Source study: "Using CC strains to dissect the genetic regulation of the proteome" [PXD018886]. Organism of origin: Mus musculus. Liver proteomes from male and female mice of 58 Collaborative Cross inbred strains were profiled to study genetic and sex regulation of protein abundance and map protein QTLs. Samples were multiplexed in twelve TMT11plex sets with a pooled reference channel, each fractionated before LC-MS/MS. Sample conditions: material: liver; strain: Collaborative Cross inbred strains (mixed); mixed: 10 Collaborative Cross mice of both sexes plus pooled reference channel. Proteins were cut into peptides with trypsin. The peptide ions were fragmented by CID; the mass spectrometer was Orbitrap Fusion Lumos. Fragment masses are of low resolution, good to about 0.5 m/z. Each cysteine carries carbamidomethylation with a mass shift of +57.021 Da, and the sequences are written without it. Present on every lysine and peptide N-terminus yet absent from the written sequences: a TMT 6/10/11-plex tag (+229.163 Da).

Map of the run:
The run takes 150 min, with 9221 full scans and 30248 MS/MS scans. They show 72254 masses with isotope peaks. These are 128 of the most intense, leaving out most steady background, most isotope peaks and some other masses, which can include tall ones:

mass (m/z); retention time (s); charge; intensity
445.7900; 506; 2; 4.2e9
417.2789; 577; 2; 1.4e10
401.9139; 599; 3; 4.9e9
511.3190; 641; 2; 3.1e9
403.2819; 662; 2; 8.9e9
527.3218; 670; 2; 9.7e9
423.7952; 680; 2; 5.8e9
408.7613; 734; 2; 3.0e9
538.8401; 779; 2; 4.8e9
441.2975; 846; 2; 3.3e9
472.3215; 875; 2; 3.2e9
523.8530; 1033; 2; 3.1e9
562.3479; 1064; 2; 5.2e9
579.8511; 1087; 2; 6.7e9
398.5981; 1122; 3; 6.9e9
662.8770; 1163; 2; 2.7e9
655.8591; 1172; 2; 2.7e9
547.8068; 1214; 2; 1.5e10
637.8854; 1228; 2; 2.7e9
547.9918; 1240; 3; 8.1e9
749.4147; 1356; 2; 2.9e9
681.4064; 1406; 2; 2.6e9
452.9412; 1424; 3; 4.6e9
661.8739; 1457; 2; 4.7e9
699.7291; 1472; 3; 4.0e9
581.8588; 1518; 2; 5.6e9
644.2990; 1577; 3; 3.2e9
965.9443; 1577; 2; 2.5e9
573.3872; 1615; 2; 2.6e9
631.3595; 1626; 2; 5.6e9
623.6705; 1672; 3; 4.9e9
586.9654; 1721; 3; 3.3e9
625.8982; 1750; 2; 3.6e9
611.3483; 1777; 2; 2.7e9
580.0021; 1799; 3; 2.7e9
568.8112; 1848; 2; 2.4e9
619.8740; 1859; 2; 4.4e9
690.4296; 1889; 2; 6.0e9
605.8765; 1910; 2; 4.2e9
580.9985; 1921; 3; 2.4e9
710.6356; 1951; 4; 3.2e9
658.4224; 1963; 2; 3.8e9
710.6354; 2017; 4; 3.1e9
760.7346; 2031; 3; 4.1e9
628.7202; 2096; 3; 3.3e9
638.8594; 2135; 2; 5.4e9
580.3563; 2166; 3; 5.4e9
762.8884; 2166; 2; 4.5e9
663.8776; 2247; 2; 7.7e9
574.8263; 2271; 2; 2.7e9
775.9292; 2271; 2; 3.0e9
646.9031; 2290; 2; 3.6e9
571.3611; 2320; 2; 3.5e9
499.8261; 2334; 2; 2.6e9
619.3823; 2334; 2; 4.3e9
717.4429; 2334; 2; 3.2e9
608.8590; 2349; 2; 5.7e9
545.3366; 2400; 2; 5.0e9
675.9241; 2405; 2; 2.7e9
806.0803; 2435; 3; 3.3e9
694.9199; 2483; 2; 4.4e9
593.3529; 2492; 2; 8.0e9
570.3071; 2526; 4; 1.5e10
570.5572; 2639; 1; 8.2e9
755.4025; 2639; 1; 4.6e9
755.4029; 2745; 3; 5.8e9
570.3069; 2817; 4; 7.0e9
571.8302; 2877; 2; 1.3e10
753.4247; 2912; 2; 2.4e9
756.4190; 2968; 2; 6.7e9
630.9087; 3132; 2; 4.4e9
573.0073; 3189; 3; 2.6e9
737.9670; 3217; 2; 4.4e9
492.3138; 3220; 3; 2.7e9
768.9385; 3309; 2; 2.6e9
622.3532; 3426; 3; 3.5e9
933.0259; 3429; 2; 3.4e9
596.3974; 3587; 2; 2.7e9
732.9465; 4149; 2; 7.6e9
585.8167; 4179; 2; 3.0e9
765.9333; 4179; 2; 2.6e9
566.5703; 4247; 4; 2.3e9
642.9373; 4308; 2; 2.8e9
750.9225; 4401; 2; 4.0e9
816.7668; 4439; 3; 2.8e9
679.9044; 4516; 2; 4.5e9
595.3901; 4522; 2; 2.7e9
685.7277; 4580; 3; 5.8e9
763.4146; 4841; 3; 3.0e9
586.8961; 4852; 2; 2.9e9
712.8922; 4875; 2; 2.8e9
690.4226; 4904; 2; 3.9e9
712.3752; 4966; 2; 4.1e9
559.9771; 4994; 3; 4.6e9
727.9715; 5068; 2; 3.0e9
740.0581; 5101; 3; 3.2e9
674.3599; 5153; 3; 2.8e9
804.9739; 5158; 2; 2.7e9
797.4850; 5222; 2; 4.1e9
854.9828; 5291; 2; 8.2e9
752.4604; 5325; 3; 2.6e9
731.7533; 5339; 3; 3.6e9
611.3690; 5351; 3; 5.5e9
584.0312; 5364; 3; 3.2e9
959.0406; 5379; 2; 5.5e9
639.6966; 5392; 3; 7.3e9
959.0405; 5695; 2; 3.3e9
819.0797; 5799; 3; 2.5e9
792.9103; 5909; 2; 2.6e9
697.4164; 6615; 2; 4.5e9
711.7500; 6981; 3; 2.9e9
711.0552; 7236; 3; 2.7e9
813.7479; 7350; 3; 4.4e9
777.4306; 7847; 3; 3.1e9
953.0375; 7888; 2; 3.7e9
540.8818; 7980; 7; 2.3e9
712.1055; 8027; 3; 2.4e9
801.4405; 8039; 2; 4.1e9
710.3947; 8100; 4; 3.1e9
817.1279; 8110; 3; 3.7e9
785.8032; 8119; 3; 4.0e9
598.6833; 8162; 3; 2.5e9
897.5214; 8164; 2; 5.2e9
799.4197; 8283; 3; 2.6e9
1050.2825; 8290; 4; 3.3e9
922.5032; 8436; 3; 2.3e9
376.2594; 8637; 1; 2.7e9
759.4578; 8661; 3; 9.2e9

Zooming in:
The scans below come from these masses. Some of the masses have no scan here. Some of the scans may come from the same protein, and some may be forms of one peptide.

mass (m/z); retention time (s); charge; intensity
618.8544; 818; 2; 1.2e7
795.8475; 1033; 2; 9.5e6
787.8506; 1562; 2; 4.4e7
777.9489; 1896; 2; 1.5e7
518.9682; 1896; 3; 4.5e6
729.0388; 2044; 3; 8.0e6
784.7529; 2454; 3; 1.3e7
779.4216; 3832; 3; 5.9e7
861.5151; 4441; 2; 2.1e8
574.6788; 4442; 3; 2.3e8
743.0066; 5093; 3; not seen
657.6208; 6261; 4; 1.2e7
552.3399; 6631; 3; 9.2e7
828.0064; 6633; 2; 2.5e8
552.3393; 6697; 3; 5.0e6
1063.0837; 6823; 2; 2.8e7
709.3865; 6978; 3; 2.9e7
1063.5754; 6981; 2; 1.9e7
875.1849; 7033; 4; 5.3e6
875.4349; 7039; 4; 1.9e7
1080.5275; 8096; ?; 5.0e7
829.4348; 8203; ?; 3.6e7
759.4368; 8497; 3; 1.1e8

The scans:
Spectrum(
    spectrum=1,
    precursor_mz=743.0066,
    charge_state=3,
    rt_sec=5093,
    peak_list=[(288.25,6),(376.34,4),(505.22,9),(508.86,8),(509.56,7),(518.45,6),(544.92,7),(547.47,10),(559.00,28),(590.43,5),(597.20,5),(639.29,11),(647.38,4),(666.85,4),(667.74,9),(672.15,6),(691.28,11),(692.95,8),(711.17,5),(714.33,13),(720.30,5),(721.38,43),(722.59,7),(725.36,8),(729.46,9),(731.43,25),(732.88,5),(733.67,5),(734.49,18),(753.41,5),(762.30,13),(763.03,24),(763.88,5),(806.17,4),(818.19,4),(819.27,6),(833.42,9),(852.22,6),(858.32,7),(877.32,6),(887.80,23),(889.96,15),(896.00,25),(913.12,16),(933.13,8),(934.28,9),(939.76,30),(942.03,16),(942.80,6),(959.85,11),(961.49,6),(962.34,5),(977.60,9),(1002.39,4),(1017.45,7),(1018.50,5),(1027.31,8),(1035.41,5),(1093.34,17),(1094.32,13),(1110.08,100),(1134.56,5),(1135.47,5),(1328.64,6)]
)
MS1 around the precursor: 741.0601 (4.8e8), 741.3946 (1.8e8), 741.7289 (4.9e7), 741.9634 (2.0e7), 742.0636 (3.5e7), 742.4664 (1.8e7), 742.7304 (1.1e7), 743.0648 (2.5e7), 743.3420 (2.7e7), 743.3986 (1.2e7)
Shortlist:
  FQGEWGTVCDDNWDLR | 90%
Source protein: Scavenger receptor cysteine-rich type 1 protein M130 (Cd163, Q2VLH6)
Fragment assignments: 559.00 -> b8-H2O++, 763.03 -> b11++, 1093.34 -> y8, 913.12 -> b13++, 1094.32 -> y8 iso1, 691.28 -> b4, 547.47 -> y8++, 505.22 -> b2, 934.28 -> b6, 833.42 -> y13++, 1027.31 -> b15++, 1017.45 -> b7-H2O, 877.32 -> b5, 961.49 -> b14-H2O++, 288.25 -> y2, 1035.41 -> b7, 1134.56 -> b8, 818.19 -> y6, 647.38 -> y10++

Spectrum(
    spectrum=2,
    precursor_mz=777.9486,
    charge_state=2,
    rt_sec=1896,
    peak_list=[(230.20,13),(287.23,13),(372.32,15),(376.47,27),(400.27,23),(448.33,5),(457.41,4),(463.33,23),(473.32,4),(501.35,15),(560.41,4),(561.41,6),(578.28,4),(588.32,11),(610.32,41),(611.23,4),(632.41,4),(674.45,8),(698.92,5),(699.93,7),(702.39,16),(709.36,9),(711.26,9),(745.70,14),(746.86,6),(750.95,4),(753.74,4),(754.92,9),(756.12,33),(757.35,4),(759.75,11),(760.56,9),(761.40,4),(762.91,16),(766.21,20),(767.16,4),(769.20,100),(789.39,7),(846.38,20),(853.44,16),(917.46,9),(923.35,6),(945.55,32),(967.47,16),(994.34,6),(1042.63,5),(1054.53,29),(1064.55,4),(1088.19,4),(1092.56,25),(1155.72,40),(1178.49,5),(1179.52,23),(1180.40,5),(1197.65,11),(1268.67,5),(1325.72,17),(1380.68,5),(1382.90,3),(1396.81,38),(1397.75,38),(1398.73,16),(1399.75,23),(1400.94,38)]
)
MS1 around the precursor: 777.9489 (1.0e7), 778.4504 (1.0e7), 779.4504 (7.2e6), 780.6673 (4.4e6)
Shortlist:
  GITSNSGVFSK | 99%
Source protein: Protein disulfide-isomerase (P4hb, P09103)
Fragment assignments: 769.20 -> precursor-H2O++, 610.32 -> y3, 1155.72 -> y9, 945.55 -> b8, 1054.53 -> y8, 1092.56 -> b9, 463.33 -> y2, 1179.52 -> b10, 400.27 -> b2, 846.38 -> b7, 967.47 -> y7, 702.39 -> b5, 853.44 -> y6, 372.32 -> a2, 501.35 -> b3, 287.23 -> b1, 588.32 -> b4, 917.46 -> a8, 709.36 -> y4, 789.39 -> b6, 1268.67 -> y10, 1180.40 -> b10 iso1, 560.41 -> a4, 611.23 -> y3 iso1, 1064.55 -> a9, 578.28 -> y9++, 473.32 -> a3

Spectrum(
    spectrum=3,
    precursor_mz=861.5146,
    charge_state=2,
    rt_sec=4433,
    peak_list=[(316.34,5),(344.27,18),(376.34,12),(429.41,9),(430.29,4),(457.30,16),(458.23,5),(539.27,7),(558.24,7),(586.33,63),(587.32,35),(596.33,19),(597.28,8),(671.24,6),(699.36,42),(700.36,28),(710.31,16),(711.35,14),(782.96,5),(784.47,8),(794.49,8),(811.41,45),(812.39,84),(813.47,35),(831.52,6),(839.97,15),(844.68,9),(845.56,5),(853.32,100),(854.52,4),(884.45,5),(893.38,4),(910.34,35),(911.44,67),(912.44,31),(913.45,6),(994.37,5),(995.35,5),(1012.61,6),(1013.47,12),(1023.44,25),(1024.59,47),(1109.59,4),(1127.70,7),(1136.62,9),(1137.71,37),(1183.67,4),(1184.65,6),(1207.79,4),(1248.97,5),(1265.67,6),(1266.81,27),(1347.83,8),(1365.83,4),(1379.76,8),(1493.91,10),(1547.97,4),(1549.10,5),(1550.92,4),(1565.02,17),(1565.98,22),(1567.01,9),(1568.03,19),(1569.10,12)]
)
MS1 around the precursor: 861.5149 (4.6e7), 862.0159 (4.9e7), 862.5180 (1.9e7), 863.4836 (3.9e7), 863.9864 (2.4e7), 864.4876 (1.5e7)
Shortlist:
  NLEIIVTNGYK | 99%
Source protein: Acyl-CoA-binding domain-containing protein 5 (Acbd5, Q5XG73)
Fragment assignments: 853.32 -> precursor-NH3++, 812.39 -> b5, 911.44 -> b6, 586.33 -> b3, 811.41 -> y5, 699.36 -> b4, 813.47 -> b5 iso1, 910.34 -> y6, 912.44 -> b6 iso1, 1023.44 -> y7, 596.33 -> y3, 344.27 -> b1, 457.30 -> b2, 710.31 -> y4, 376.34 -> y1, 429.41 -> a2, 1136.62 -> y8, 597.28 -> y3 iso1, 784.47 -> a5, 539.27 -> y2, 558.24 -> a3, 1265.67 -> y9, 1012.61 -> b7, 671.24 -> a4, 458.23 -> b2 iso1, 316.34 -> a1, 994.37 -> b7-H2O, 1109.59 -> b8-NH3, 1183.67 -> b9

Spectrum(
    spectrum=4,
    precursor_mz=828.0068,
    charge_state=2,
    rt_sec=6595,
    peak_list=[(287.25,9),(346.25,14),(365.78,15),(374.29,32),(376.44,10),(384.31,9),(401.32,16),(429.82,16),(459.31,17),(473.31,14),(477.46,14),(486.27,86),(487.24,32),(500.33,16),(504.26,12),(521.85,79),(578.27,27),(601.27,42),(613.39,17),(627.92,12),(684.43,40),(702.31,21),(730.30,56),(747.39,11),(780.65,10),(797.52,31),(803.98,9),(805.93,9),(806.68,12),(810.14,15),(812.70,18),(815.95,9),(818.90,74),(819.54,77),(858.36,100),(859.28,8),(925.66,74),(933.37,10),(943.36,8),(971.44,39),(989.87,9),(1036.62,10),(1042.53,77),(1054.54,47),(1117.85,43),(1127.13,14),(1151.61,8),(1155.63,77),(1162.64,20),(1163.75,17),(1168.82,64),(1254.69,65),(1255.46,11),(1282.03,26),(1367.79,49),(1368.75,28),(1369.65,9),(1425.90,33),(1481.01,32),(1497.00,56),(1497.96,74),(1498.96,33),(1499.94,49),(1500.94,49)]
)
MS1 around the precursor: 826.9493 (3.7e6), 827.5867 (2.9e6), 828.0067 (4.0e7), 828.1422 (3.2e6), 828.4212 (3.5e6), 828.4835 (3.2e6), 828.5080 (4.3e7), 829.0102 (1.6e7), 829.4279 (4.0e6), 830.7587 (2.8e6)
Shortlist:
  GSLNEQIALVLIR | 99%
Source protein: Acyl-CoA-binding domain-containing protein 5 (Acbd5, Q5XG73)
Fragment assignments: 858.36 -> b6, 1042.53 -> b8, 1155.63 -> b9, 818.90 -> precursor-H2O++, 925.66 -> y8, 1254.69 -> b10, 1168.82 -> y10, 730.30 -> b5, 1367.79 -> b11, 1054.54 -> y9, 601.27 -> b4, 684.43 -> y6, 971.44 -> b7, 1481.01 -> b12, 374.29 -> b2, 797.52 -> y7, 702.31 -> a5, 613.39 -> y5, 459.31 -> a3, 500.33 -> y4, 401.32 -> y3, 346.25 -> a2, 1036.62 -> y9-H2O, 287.25 -> b1, 384.31 -> y3-NH3, 1151.61 -> y10-NH3, 859.28 -> b6 iso1

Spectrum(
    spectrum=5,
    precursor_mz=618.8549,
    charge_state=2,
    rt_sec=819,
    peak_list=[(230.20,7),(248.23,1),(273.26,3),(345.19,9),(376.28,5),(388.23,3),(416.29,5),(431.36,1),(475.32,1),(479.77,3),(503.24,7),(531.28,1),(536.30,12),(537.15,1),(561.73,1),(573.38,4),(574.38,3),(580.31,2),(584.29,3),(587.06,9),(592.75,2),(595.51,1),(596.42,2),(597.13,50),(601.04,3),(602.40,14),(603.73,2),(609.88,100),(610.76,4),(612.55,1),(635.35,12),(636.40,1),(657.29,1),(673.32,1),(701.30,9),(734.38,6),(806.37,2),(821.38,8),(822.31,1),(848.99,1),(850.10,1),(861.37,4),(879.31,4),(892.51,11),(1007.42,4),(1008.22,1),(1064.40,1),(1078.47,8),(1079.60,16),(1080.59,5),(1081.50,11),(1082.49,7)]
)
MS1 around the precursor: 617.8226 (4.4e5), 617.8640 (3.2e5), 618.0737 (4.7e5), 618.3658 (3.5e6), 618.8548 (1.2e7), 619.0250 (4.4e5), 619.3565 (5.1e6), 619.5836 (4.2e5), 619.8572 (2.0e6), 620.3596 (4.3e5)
Shortlist:
  DASVVCK | 99%
Source protein: Scavenger receptor cysteine-rich type 1 protein M130 (Cd163, Q2VLH6)
Fragment assignments: 609.88 -> precursor-H2O++, 602.40 -> b4, 536.30 -> y2, 635.35 -> y3, 892.51 -> y6, 701.30 -> b5, 345.19 -> b1, 821.38 -> y5, 503.24 -> b3, 734.38 -> y4, 376.28 -> y1, 416.29 -> b2, 861.37 -> b6, 584.29 -> b4-H2O, 388.23 -> a2, 636.40 -> y3 iso1, 822.31 -> y5 iso1, 537.15 -> y2 iso1

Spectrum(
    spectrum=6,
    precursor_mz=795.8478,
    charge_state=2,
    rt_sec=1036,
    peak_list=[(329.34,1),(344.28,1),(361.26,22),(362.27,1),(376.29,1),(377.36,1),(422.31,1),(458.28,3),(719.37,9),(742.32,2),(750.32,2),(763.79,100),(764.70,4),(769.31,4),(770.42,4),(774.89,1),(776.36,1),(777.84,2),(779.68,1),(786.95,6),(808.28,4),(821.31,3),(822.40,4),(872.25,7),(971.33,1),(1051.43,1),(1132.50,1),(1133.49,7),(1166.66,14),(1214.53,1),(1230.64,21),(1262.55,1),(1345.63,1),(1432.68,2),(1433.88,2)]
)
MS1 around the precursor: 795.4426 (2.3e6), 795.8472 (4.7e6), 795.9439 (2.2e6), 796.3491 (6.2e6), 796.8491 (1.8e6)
Shortlist:
  M[+15.9949]YGCDVGSDWR | 99%
Source protein: a variant or close relative of H-2 class I histocompatibility antigen, K-K alpha chain (H2-K1, P04223)
Fragment assignments: 361.26 -> y2, 1230.64 -> b9, 719.37 -> y6, 872.25 -> b5, 786.95 -> precursor-H2O++, 458.28 -> y3-H2O, 362.27 -> y2 iso1

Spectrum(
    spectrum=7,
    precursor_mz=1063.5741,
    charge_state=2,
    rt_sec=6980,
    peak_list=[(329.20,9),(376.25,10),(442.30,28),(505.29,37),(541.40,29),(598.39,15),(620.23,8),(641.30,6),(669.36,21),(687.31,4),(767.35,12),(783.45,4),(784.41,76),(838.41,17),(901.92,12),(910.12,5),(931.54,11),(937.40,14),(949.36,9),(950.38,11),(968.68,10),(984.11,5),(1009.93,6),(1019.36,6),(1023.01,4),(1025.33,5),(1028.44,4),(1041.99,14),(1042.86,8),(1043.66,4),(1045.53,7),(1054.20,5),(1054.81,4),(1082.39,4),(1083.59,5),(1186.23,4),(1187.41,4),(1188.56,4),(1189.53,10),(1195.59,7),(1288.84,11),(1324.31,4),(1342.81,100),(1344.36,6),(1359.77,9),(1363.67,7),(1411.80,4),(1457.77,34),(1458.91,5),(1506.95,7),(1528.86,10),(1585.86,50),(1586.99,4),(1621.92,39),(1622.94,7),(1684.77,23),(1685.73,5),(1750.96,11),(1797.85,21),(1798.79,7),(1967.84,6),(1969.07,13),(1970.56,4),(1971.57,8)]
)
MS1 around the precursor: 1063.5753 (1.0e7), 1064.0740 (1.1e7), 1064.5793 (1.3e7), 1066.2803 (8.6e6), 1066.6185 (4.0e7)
Shortlist:
  VLVGAN[+0.9840]FEEVAFDEK | 99%
Source protein: Protein disulfide-isomerase (P4hb, P09103)
Fragment assignments: 1342.81 -> y9, 784.41 -> b6, 1585.86 -> y12, 1621.92 -> b13, 505.29 -> y2, 1457.77 -> y10, 541.40 -> b3, 442.30 -> b2, 1684.77 -> y13, 1797.85 -> y14, 669.36 -> b5, 838.41 -> y5, 598.39 -> b4, 937.40 -> y6, 767.35 -> y4, 1288.84 -> b10, 1750.96 -> b14, 931.54 -> b7, 1528.86 -> y11, 376.25 -> y1, 1189.53 -> b9, 329.20 -> b1, 1359.77 -> b11, 620.23 -> y3, 1195.59 -> y8, 1506.95 -> b12, 1622.94 -> b13 iso1, 1798.79 -> y14 iso1, 641.30 -> a5, 1458.91 -> y10 iso1, 1685.73 -> y13 iso1, 1586.99 -> y12 iso1

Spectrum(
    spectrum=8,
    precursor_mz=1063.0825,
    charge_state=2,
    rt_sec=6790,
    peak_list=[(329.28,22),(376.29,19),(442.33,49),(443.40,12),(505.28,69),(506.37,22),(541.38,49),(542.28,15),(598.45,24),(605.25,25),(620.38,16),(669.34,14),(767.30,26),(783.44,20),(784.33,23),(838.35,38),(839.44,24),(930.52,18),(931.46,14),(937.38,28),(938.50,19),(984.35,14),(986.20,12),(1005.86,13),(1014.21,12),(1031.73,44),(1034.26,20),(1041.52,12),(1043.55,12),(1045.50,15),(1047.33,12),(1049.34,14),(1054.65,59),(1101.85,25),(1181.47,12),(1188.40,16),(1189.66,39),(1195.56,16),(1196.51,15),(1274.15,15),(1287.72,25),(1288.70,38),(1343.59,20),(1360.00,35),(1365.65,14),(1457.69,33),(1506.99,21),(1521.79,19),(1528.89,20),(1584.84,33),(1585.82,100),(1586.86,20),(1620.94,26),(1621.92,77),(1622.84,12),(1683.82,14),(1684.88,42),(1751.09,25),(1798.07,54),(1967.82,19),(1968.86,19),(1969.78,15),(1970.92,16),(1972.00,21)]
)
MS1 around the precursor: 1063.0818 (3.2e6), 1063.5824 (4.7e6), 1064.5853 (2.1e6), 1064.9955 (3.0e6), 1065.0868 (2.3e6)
Against scan 7, the neutral mass is about 0.98 Da lighter. Shared peaks include scan 7's b5, y1, y2, y3, y4, y5, y6 and y8.
Shortlist:
  VLVGANFEEVAFDEK | 99%
Source protein: Protein disulfide-isomerase (P4hb, P09103)
Fragment assignments: 505.28 -> y2, 442.33 -> b2, 541.38 -> b3, 838.35 -> y5, 1584.84 -> y12, 937.38 -> y6, 1620.94 -> b13, 767.30 -> y4, 1287.72 -> b10, 598.45 -> b4, 839.44 -> y5 iso1, 506.37 -> y2 iso1, 329.28 -> b1, 783.44 -> b6, 938.50 -> y6 iso1, 376.29 -> y1, 930.52 -> b7, 1195.56 -> y8, 620.38 -> y3, 1188.40 -> b9, 1196.51 -> y8 iso1, 542.28 -> b3 iso1, 669.34 -> b5, 1683.82 -> y13, 443.40 -> b2 iso1, 1041.52 -> b8-H2O

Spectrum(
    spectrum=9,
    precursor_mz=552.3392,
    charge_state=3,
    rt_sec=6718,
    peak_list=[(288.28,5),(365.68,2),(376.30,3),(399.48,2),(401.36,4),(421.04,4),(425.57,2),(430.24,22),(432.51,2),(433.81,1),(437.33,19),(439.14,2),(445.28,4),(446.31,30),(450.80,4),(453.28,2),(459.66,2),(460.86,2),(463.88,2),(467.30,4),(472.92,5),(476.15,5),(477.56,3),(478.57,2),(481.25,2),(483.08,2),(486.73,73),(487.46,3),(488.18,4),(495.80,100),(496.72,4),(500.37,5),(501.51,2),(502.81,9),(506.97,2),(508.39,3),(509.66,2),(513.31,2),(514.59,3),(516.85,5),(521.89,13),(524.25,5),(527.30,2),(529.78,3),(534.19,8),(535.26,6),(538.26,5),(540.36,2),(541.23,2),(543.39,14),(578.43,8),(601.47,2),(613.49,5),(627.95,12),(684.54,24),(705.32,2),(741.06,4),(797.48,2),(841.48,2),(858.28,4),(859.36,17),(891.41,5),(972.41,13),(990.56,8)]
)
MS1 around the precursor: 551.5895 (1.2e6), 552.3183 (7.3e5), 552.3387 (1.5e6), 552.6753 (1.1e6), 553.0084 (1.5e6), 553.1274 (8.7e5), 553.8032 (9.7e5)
Same neutral mass as scan 4, at another charge, but 2 min later. Shared peaks include that scan's b4, y3, y4, y5 and y7.
Shortlist:
  GSLNEQIALVLIR | 90%
Source protein: Acyl-CoA-binding domain-containing protein 5 (Acbd5, Q5XG73)
Fragment assignments: 486.73 -> b7++, 684.54 -> y6 or b11++, 521.89 -> b8++, 627.95 -> b10++, 578.43 -> b9++, 500.37 -> y4, 613.49 -> y5, 288.28 -> y2, 401.36 -> y3, 741.06 -> b12++, 487.46 -> b3, 797.48 -> y7, 601.47 -> b4, 501.51 -> y4 iso1

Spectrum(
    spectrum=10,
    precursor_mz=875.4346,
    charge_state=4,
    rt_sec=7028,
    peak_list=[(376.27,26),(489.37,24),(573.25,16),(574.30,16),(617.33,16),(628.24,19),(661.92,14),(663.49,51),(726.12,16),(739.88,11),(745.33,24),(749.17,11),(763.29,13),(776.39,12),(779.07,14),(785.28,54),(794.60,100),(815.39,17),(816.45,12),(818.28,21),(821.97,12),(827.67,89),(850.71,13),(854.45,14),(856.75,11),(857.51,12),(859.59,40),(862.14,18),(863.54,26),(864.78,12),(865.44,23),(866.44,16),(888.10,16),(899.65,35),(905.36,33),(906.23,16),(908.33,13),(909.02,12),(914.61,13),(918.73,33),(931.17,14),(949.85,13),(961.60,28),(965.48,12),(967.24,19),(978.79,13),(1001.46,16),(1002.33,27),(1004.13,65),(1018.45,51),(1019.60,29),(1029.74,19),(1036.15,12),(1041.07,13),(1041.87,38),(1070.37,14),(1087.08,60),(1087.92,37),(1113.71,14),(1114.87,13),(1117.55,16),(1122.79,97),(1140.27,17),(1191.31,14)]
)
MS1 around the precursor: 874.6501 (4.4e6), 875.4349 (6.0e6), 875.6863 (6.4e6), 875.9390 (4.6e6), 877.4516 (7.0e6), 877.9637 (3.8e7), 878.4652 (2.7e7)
Shortlist:
  TLGAWGPLCSSHWDMEDAHVLCQQLK selected as M+1 | 99%
Source protein: Scavenger receptor cysteine-rich type 1 protein M130 (Cd163, Q2VLH6)
Fragment assignments: 794.60 -> b19+++, 1122.79 -> b18++, 1087.08 -> b17++, 785.28 -> y11++, 1018.45 -> y6, 663.49 -> y9++, 899.65 -> b14++, 905.36 -> y5, 1019.60 -> y6 iso1, 376.27 -> y1, 745.33 -> y4, 489.37 -> y2, 815.39 -> b6, 906.23 -> y5 iso1, 1001.46 -> y14++ or y6-NH3, 617.33 -> y3, 1117.55 -> y7, 1113.71 -> y16++ or b18-H2O++, 1070.37 -> y15++, 908.33 -> y13++

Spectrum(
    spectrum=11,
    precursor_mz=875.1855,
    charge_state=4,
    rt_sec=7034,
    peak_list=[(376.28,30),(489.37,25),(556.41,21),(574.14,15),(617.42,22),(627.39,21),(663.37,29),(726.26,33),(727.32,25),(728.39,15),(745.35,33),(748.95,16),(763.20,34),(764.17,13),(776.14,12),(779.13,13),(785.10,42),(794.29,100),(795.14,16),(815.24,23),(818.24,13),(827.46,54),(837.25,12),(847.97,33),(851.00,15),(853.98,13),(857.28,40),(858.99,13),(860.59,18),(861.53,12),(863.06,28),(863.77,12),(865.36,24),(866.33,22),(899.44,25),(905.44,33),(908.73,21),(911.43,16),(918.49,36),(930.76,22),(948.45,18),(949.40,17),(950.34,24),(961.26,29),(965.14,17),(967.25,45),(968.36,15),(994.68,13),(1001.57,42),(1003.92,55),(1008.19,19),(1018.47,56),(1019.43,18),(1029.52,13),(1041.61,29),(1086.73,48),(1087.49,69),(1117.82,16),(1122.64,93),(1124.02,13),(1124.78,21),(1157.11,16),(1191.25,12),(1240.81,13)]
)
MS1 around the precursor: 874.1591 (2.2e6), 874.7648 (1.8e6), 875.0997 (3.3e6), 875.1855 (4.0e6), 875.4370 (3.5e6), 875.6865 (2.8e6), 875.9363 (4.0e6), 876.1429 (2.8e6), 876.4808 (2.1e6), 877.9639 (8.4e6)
Shortlist:
  TLGAWGPLCSSHWDMEDAHVLCQQLK | 99%
Source protein: Scavenger receptor cysteine-rich type 1 protein M130 (Cd163, Q2VLH6)
Fragment assignments: 1122.64 -> b18++, 1018.47 -> y6, 1003.92 -> b24+++, 827.46 -> b20+++, 1086.73 -> b17++, 1001.57 -> y14++, 918.49 -> b22+++, 745.35 -> y4, 905.44 -> y5, 376.28 -> y1, 961.26 -> b23+++, 663.37 -> y9++, 899.44 -> b14++ or y13-H2O++, 489.37 -> y2, 815.24 -> b6, 617.42 -> y3, 908.73 -> y13++, 1019.43 -> y6 iso1, 965.14 -> b15++, 748.95 -> b12++, 1157.11 -> y17++, 851.00 -> y12++, 1240.81 -> b20++, 1029.52 -> b16++, 1191.25 -> b19++

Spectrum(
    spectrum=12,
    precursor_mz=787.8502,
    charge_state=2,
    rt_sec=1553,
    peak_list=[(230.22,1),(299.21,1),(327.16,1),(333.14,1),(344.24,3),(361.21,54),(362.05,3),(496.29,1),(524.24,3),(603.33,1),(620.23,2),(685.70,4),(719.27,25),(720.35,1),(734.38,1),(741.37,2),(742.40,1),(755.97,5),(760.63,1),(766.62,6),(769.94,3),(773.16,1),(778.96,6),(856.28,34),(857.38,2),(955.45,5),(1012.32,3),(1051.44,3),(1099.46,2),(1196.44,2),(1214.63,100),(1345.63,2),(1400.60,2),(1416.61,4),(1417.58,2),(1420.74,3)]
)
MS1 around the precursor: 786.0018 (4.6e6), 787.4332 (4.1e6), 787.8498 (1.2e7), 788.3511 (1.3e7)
Shortlist:
  MYGCDVGSDWR | 55%
  M[+15.9949]FGCDVGSDWR | 40%
More than one sequence is compatible with the scan.
Source protein: a variant or close relative of H-2 class I histocompatibility antigen, K-K alpha chain (H2-K1, P04223), if the peptide is right
Fragment assignments (first sequence): 1214.63 -> y10, 361.21 -> y2 or b1, 856.28 -> b5, 719.27 -> y6, 778.96 -> precursor-H2O++, 955.45 -> b6, 1051.44 -> y9, 344.24 -> y2-NH3, 524.24 -> b2, 1012.32 -> b7, 857.38 -> b5 iso1, 741.37 -> b4, 1099.46 -> b8, 1400.60 -> b10, 496.29 -> a2, 720.35 -> y6 iso1

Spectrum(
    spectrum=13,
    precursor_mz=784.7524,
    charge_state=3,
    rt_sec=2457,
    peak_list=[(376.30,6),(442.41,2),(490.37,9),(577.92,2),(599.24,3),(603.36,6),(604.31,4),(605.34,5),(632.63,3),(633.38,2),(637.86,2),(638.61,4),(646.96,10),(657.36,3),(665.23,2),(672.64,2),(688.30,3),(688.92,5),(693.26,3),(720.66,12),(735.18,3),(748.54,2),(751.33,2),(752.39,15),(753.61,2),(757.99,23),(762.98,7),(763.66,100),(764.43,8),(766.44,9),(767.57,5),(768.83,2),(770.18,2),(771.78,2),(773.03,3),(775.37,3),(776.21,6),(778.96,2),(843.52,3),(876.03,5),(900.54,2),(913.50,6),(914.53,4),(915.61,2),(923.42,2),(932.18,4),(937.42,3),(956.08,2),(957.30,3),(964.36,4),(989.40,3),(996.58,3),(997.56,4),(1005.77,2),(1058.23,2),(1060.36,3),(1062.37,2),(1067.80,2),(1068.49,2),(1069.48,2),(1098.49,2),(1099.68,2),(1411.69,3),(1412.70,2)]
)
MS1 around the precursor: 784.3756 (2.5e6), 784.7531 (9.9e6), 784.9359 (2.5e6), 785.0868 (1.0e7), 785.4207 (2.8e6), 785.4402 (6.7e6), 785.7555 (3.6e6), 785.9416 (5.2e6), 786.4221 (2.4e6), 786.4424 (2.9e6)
Shortlist:
  IVSQEPANSHM[+15.9949]FYLNK | 99%
Source protein: Desmoglein-2 (Dsg2, O55111)
Fragment assignments: 720.66 -> b11++, 646.96 -> b10++, 490.37 -> y2, 766.44 -> y4, 913.50 -> y5, 603.36 -> y3, 376.30 -> y1, 767.57 -> y4 iso1, 914.53 -> y5 iso1, 932.18 -> b14++, 657.36 -> b4, 1068.49 -> b8

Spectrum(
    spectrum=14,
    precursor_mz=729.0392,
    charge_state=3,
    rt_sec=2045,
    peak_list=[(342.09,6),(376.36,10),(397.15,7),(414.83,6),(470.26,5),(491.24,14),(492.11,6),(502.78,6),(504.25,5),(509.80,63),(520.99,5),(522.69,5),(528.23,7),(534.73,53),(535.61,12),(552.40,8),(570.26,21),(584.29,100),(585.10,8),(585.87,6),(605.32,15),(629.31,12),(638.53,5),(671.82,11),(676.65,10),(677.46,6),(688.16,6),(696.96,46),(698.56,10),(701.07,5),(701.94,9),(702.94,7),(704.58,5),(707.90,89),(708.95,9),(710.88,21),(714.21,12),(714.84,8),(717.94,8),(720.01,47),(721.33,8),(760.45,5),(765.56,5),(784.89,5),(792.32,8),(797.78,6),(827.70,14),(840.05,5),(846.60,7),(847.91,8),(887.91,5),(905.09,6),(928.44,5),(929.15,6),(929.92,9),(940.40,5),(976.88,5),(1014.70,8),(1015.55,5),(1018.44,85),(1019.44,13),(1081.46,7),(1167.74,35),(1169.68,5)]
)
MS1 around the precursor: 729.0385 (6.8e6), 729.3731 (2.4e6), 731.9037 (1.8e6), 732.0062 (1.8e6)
Shortlist:
  PHLM[+15.9949]SQEVPEDWDK | 98%
Source protein: Protein disulfide-isomerase (P4hb, P09103)
Fragment assignments: 584.29 -> b8++, 1018.44 -> y6, 509.80 -> y6++, 534.73 -> b7++, 1167.74 -> b8, 491.24 -> y2, 1019.44 -> y6 iso1, 376.36 -> y1, 929.92 -> y13++, 792.32 -> y4, 847.91 -> b12++, 492.11 -> y2 iso1, 470.26 -> b6++

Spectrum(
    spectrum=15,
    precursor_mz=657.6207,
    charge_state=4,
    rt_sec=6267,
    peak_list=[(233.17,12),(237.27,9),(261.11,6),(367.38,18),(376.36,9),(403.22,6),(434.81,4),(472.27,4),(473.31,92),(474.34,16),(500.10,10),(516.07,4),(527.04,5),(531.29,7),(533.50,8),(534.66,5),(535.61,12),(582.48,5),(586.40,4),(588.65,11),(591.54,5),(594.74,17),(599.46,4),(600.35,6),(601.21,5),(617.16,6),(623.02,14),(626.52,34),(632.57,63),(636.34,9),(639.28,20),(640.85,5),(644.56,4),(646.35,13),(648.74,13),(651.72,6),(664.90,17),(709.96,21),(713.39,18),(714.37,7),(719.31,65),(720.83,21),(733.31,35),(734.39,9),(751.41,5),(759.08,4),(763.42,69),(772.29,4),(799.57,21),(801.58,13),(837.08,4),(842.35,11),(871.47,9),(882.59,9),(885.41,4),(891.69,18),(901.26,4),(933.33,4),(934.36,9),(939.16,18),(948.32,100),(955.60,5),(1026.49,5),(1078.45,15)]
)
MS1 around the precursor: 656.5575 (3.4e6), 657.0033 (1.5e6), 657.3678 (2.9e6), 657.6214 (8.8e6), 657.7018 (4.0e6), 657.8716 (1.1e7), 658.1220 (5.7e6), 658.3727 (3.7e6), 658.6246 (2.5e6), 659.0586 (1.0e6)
Shortlist:
  ALLADIEAHYRDPSLPYPK | 99%
Source protein: WASH complex subunit 5 (Washc5, Q8C2E7)
Fragment assignments: 948.32 -> b15++, 473.31 -> y2, 719.31 -> b17+++, 632.57 -> b15+++, 733.31 -> y4, 799.57 -> b12++, 639.28 -> y14+++, 939.16 -> b15-H2O++, 367.38 -> y4++, 891.69 -> b14++, 713.39 -> b5, 664.90 -> b16+++, 594.74 -> b14+++, 474.34 -> y2 iso1, 1078.45 -> b17++, 801.58 -> y11++, 636.34 -> y3, 376.36 -> y1, 882.59 -> b14-H2O++, 237.27 -> y2++, 734.39 -> y4 iso1, 533.50 -> b12+++, 714.37 -> b5 iso1, 955.60 -> b7, 582.48 -> b9++, 1026.49 -> b8, 837.08 -> y12++, 933.33 -> y6

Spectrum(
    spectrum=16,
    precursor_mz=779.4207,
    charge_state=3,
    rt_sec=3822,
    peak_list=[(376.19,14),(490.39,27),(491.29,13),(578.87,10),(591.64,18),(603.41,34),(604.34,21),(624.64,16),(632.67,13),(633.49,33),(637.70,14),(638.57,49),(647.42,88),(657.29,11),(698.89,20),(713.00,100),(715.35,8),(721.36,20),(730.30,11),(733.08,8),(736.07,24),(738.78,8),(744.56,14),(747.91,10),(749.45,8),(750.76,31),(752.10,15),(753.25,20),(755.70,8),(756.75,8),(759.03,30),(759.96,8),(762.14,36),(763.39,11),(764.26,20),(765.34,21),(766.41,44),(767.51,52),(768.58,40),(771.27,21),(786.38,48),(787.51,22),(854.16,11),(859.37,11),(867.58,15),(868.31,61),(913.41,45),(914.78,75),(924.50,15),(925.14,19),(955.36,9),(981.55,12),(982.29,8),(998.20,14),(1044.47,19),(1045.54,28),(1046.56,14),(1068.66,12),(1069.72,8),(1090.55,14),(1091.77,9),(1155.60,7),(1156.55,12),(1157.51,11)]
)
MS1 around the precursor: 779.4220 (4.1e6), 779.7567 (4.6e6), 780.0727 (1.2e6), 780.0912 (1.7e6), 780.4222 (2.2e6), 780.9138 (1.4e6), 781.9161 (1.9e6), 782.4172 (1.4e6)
Relative to scan 13, this peptide measures about 16.00 Da lighter. Recurring here: that scan's b4, b8, y1, y2, y3, y4 and y5.
Shortlist:
  IVSQEPANSHMFYLNK | 99%
Source protein: Desmoglein-2 (Dsg2, O55111)
Fragment assignments: 786.38 -> b5, 913.41 -> y5, 766.41 -> y4, 603.41 -> y3, 490.39 -> y2, 787.51 -> b5 iso1, 1044.47 -> y6, 867.58 -> b13++, 376.19 -> y1, 1068.66 -> b8, 657.29 -> b4, 749.45 -> y4-NH3, 1069.72 -> b8 iso1, 1155.60 -> b9

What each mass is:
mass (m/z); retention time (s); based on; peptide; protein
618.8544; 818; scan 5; DASVVCK; Cd163
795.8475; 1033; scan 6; M[+15.9949]YGCDVGSDWR; a variant or close relative of H2-K1
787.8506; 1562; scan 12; MYGCDVGSDWR (uncertain); a variant or close relative of H2-K1, if the peptide is right
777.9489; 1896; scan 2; GITSNSGVFSK; P4hb
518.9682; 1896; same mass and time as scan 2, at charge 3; GITSNSGVFSK; P4hb
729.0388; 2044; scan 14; PHLM[+15.9949]SQEVPEDWDK; P4hb
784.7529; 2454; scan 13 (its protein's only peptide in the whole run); IVSQEPANSHM[+15.9949]FYLNK; Dsg2 (rests on one peptide)
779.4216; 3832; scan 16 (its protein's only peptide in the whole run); IVSQEPANSHMFYLNK; Dsg2 (rests on one peptide)
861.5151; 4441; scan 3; NLEIIVTNGYK; Acbd5
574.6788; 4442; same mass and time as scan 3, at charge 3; NLEIIVTNGYK; Acbd5
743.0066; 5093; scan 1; FQGEWGTVCDDNWDLR; Cd163
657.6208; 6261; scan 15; ALLADIEAHYRDPSLPYPK; Washc5
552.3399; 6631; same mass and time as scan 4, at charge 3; GSLNEQIALVLIR; Acbd5
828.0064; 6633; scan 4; GSLNEQIALVLIR; Acbd5
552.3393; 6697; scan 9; GSLNEQIALVLIR; Acbd5
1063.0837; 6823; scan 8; VLVGANFEEVAFDEK; P4hb
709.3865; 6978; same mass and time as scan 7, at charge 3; VLVGAN[+0.9840]FEEVAFDEK; P4hb
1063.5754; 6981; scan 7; VLVGAN[+0.9840]FEEVAFDEK; P4hb
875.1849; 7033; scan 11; TLGAWGPLCSSHWDMEDAHVLCQQLK; Cd163
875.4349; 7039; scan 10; TLGAWGPLCSSHWDMEDAHVLCQQLK selected as M+1; Cd163
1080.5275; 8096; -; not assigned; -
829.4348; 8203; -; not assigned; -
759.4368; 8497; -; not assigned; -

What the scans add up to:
- Scans 1, 5, 10 and 11: 3 peptides of Scavenger receptor cysteine-rich type 1 protein M130 (Cd163, Q2VLH6). These scans cover residues 282-304 and 599-624 of its 1121 residues.
- Scans 2, 7, 8 and 14: 3 peptides of Protein disulfide-isomerase (P4hb, P09103). These scans cover residues 187-197, 355-368 and 373-387 of its 509 residues.
- Scans 3, 4 and 9: 2 peptides of Acyl-CoA-binding domain-containing protein 5 (Acbd5, Q5XG73). These scans cover residues 221-231 and 420-432 of its 508 residues.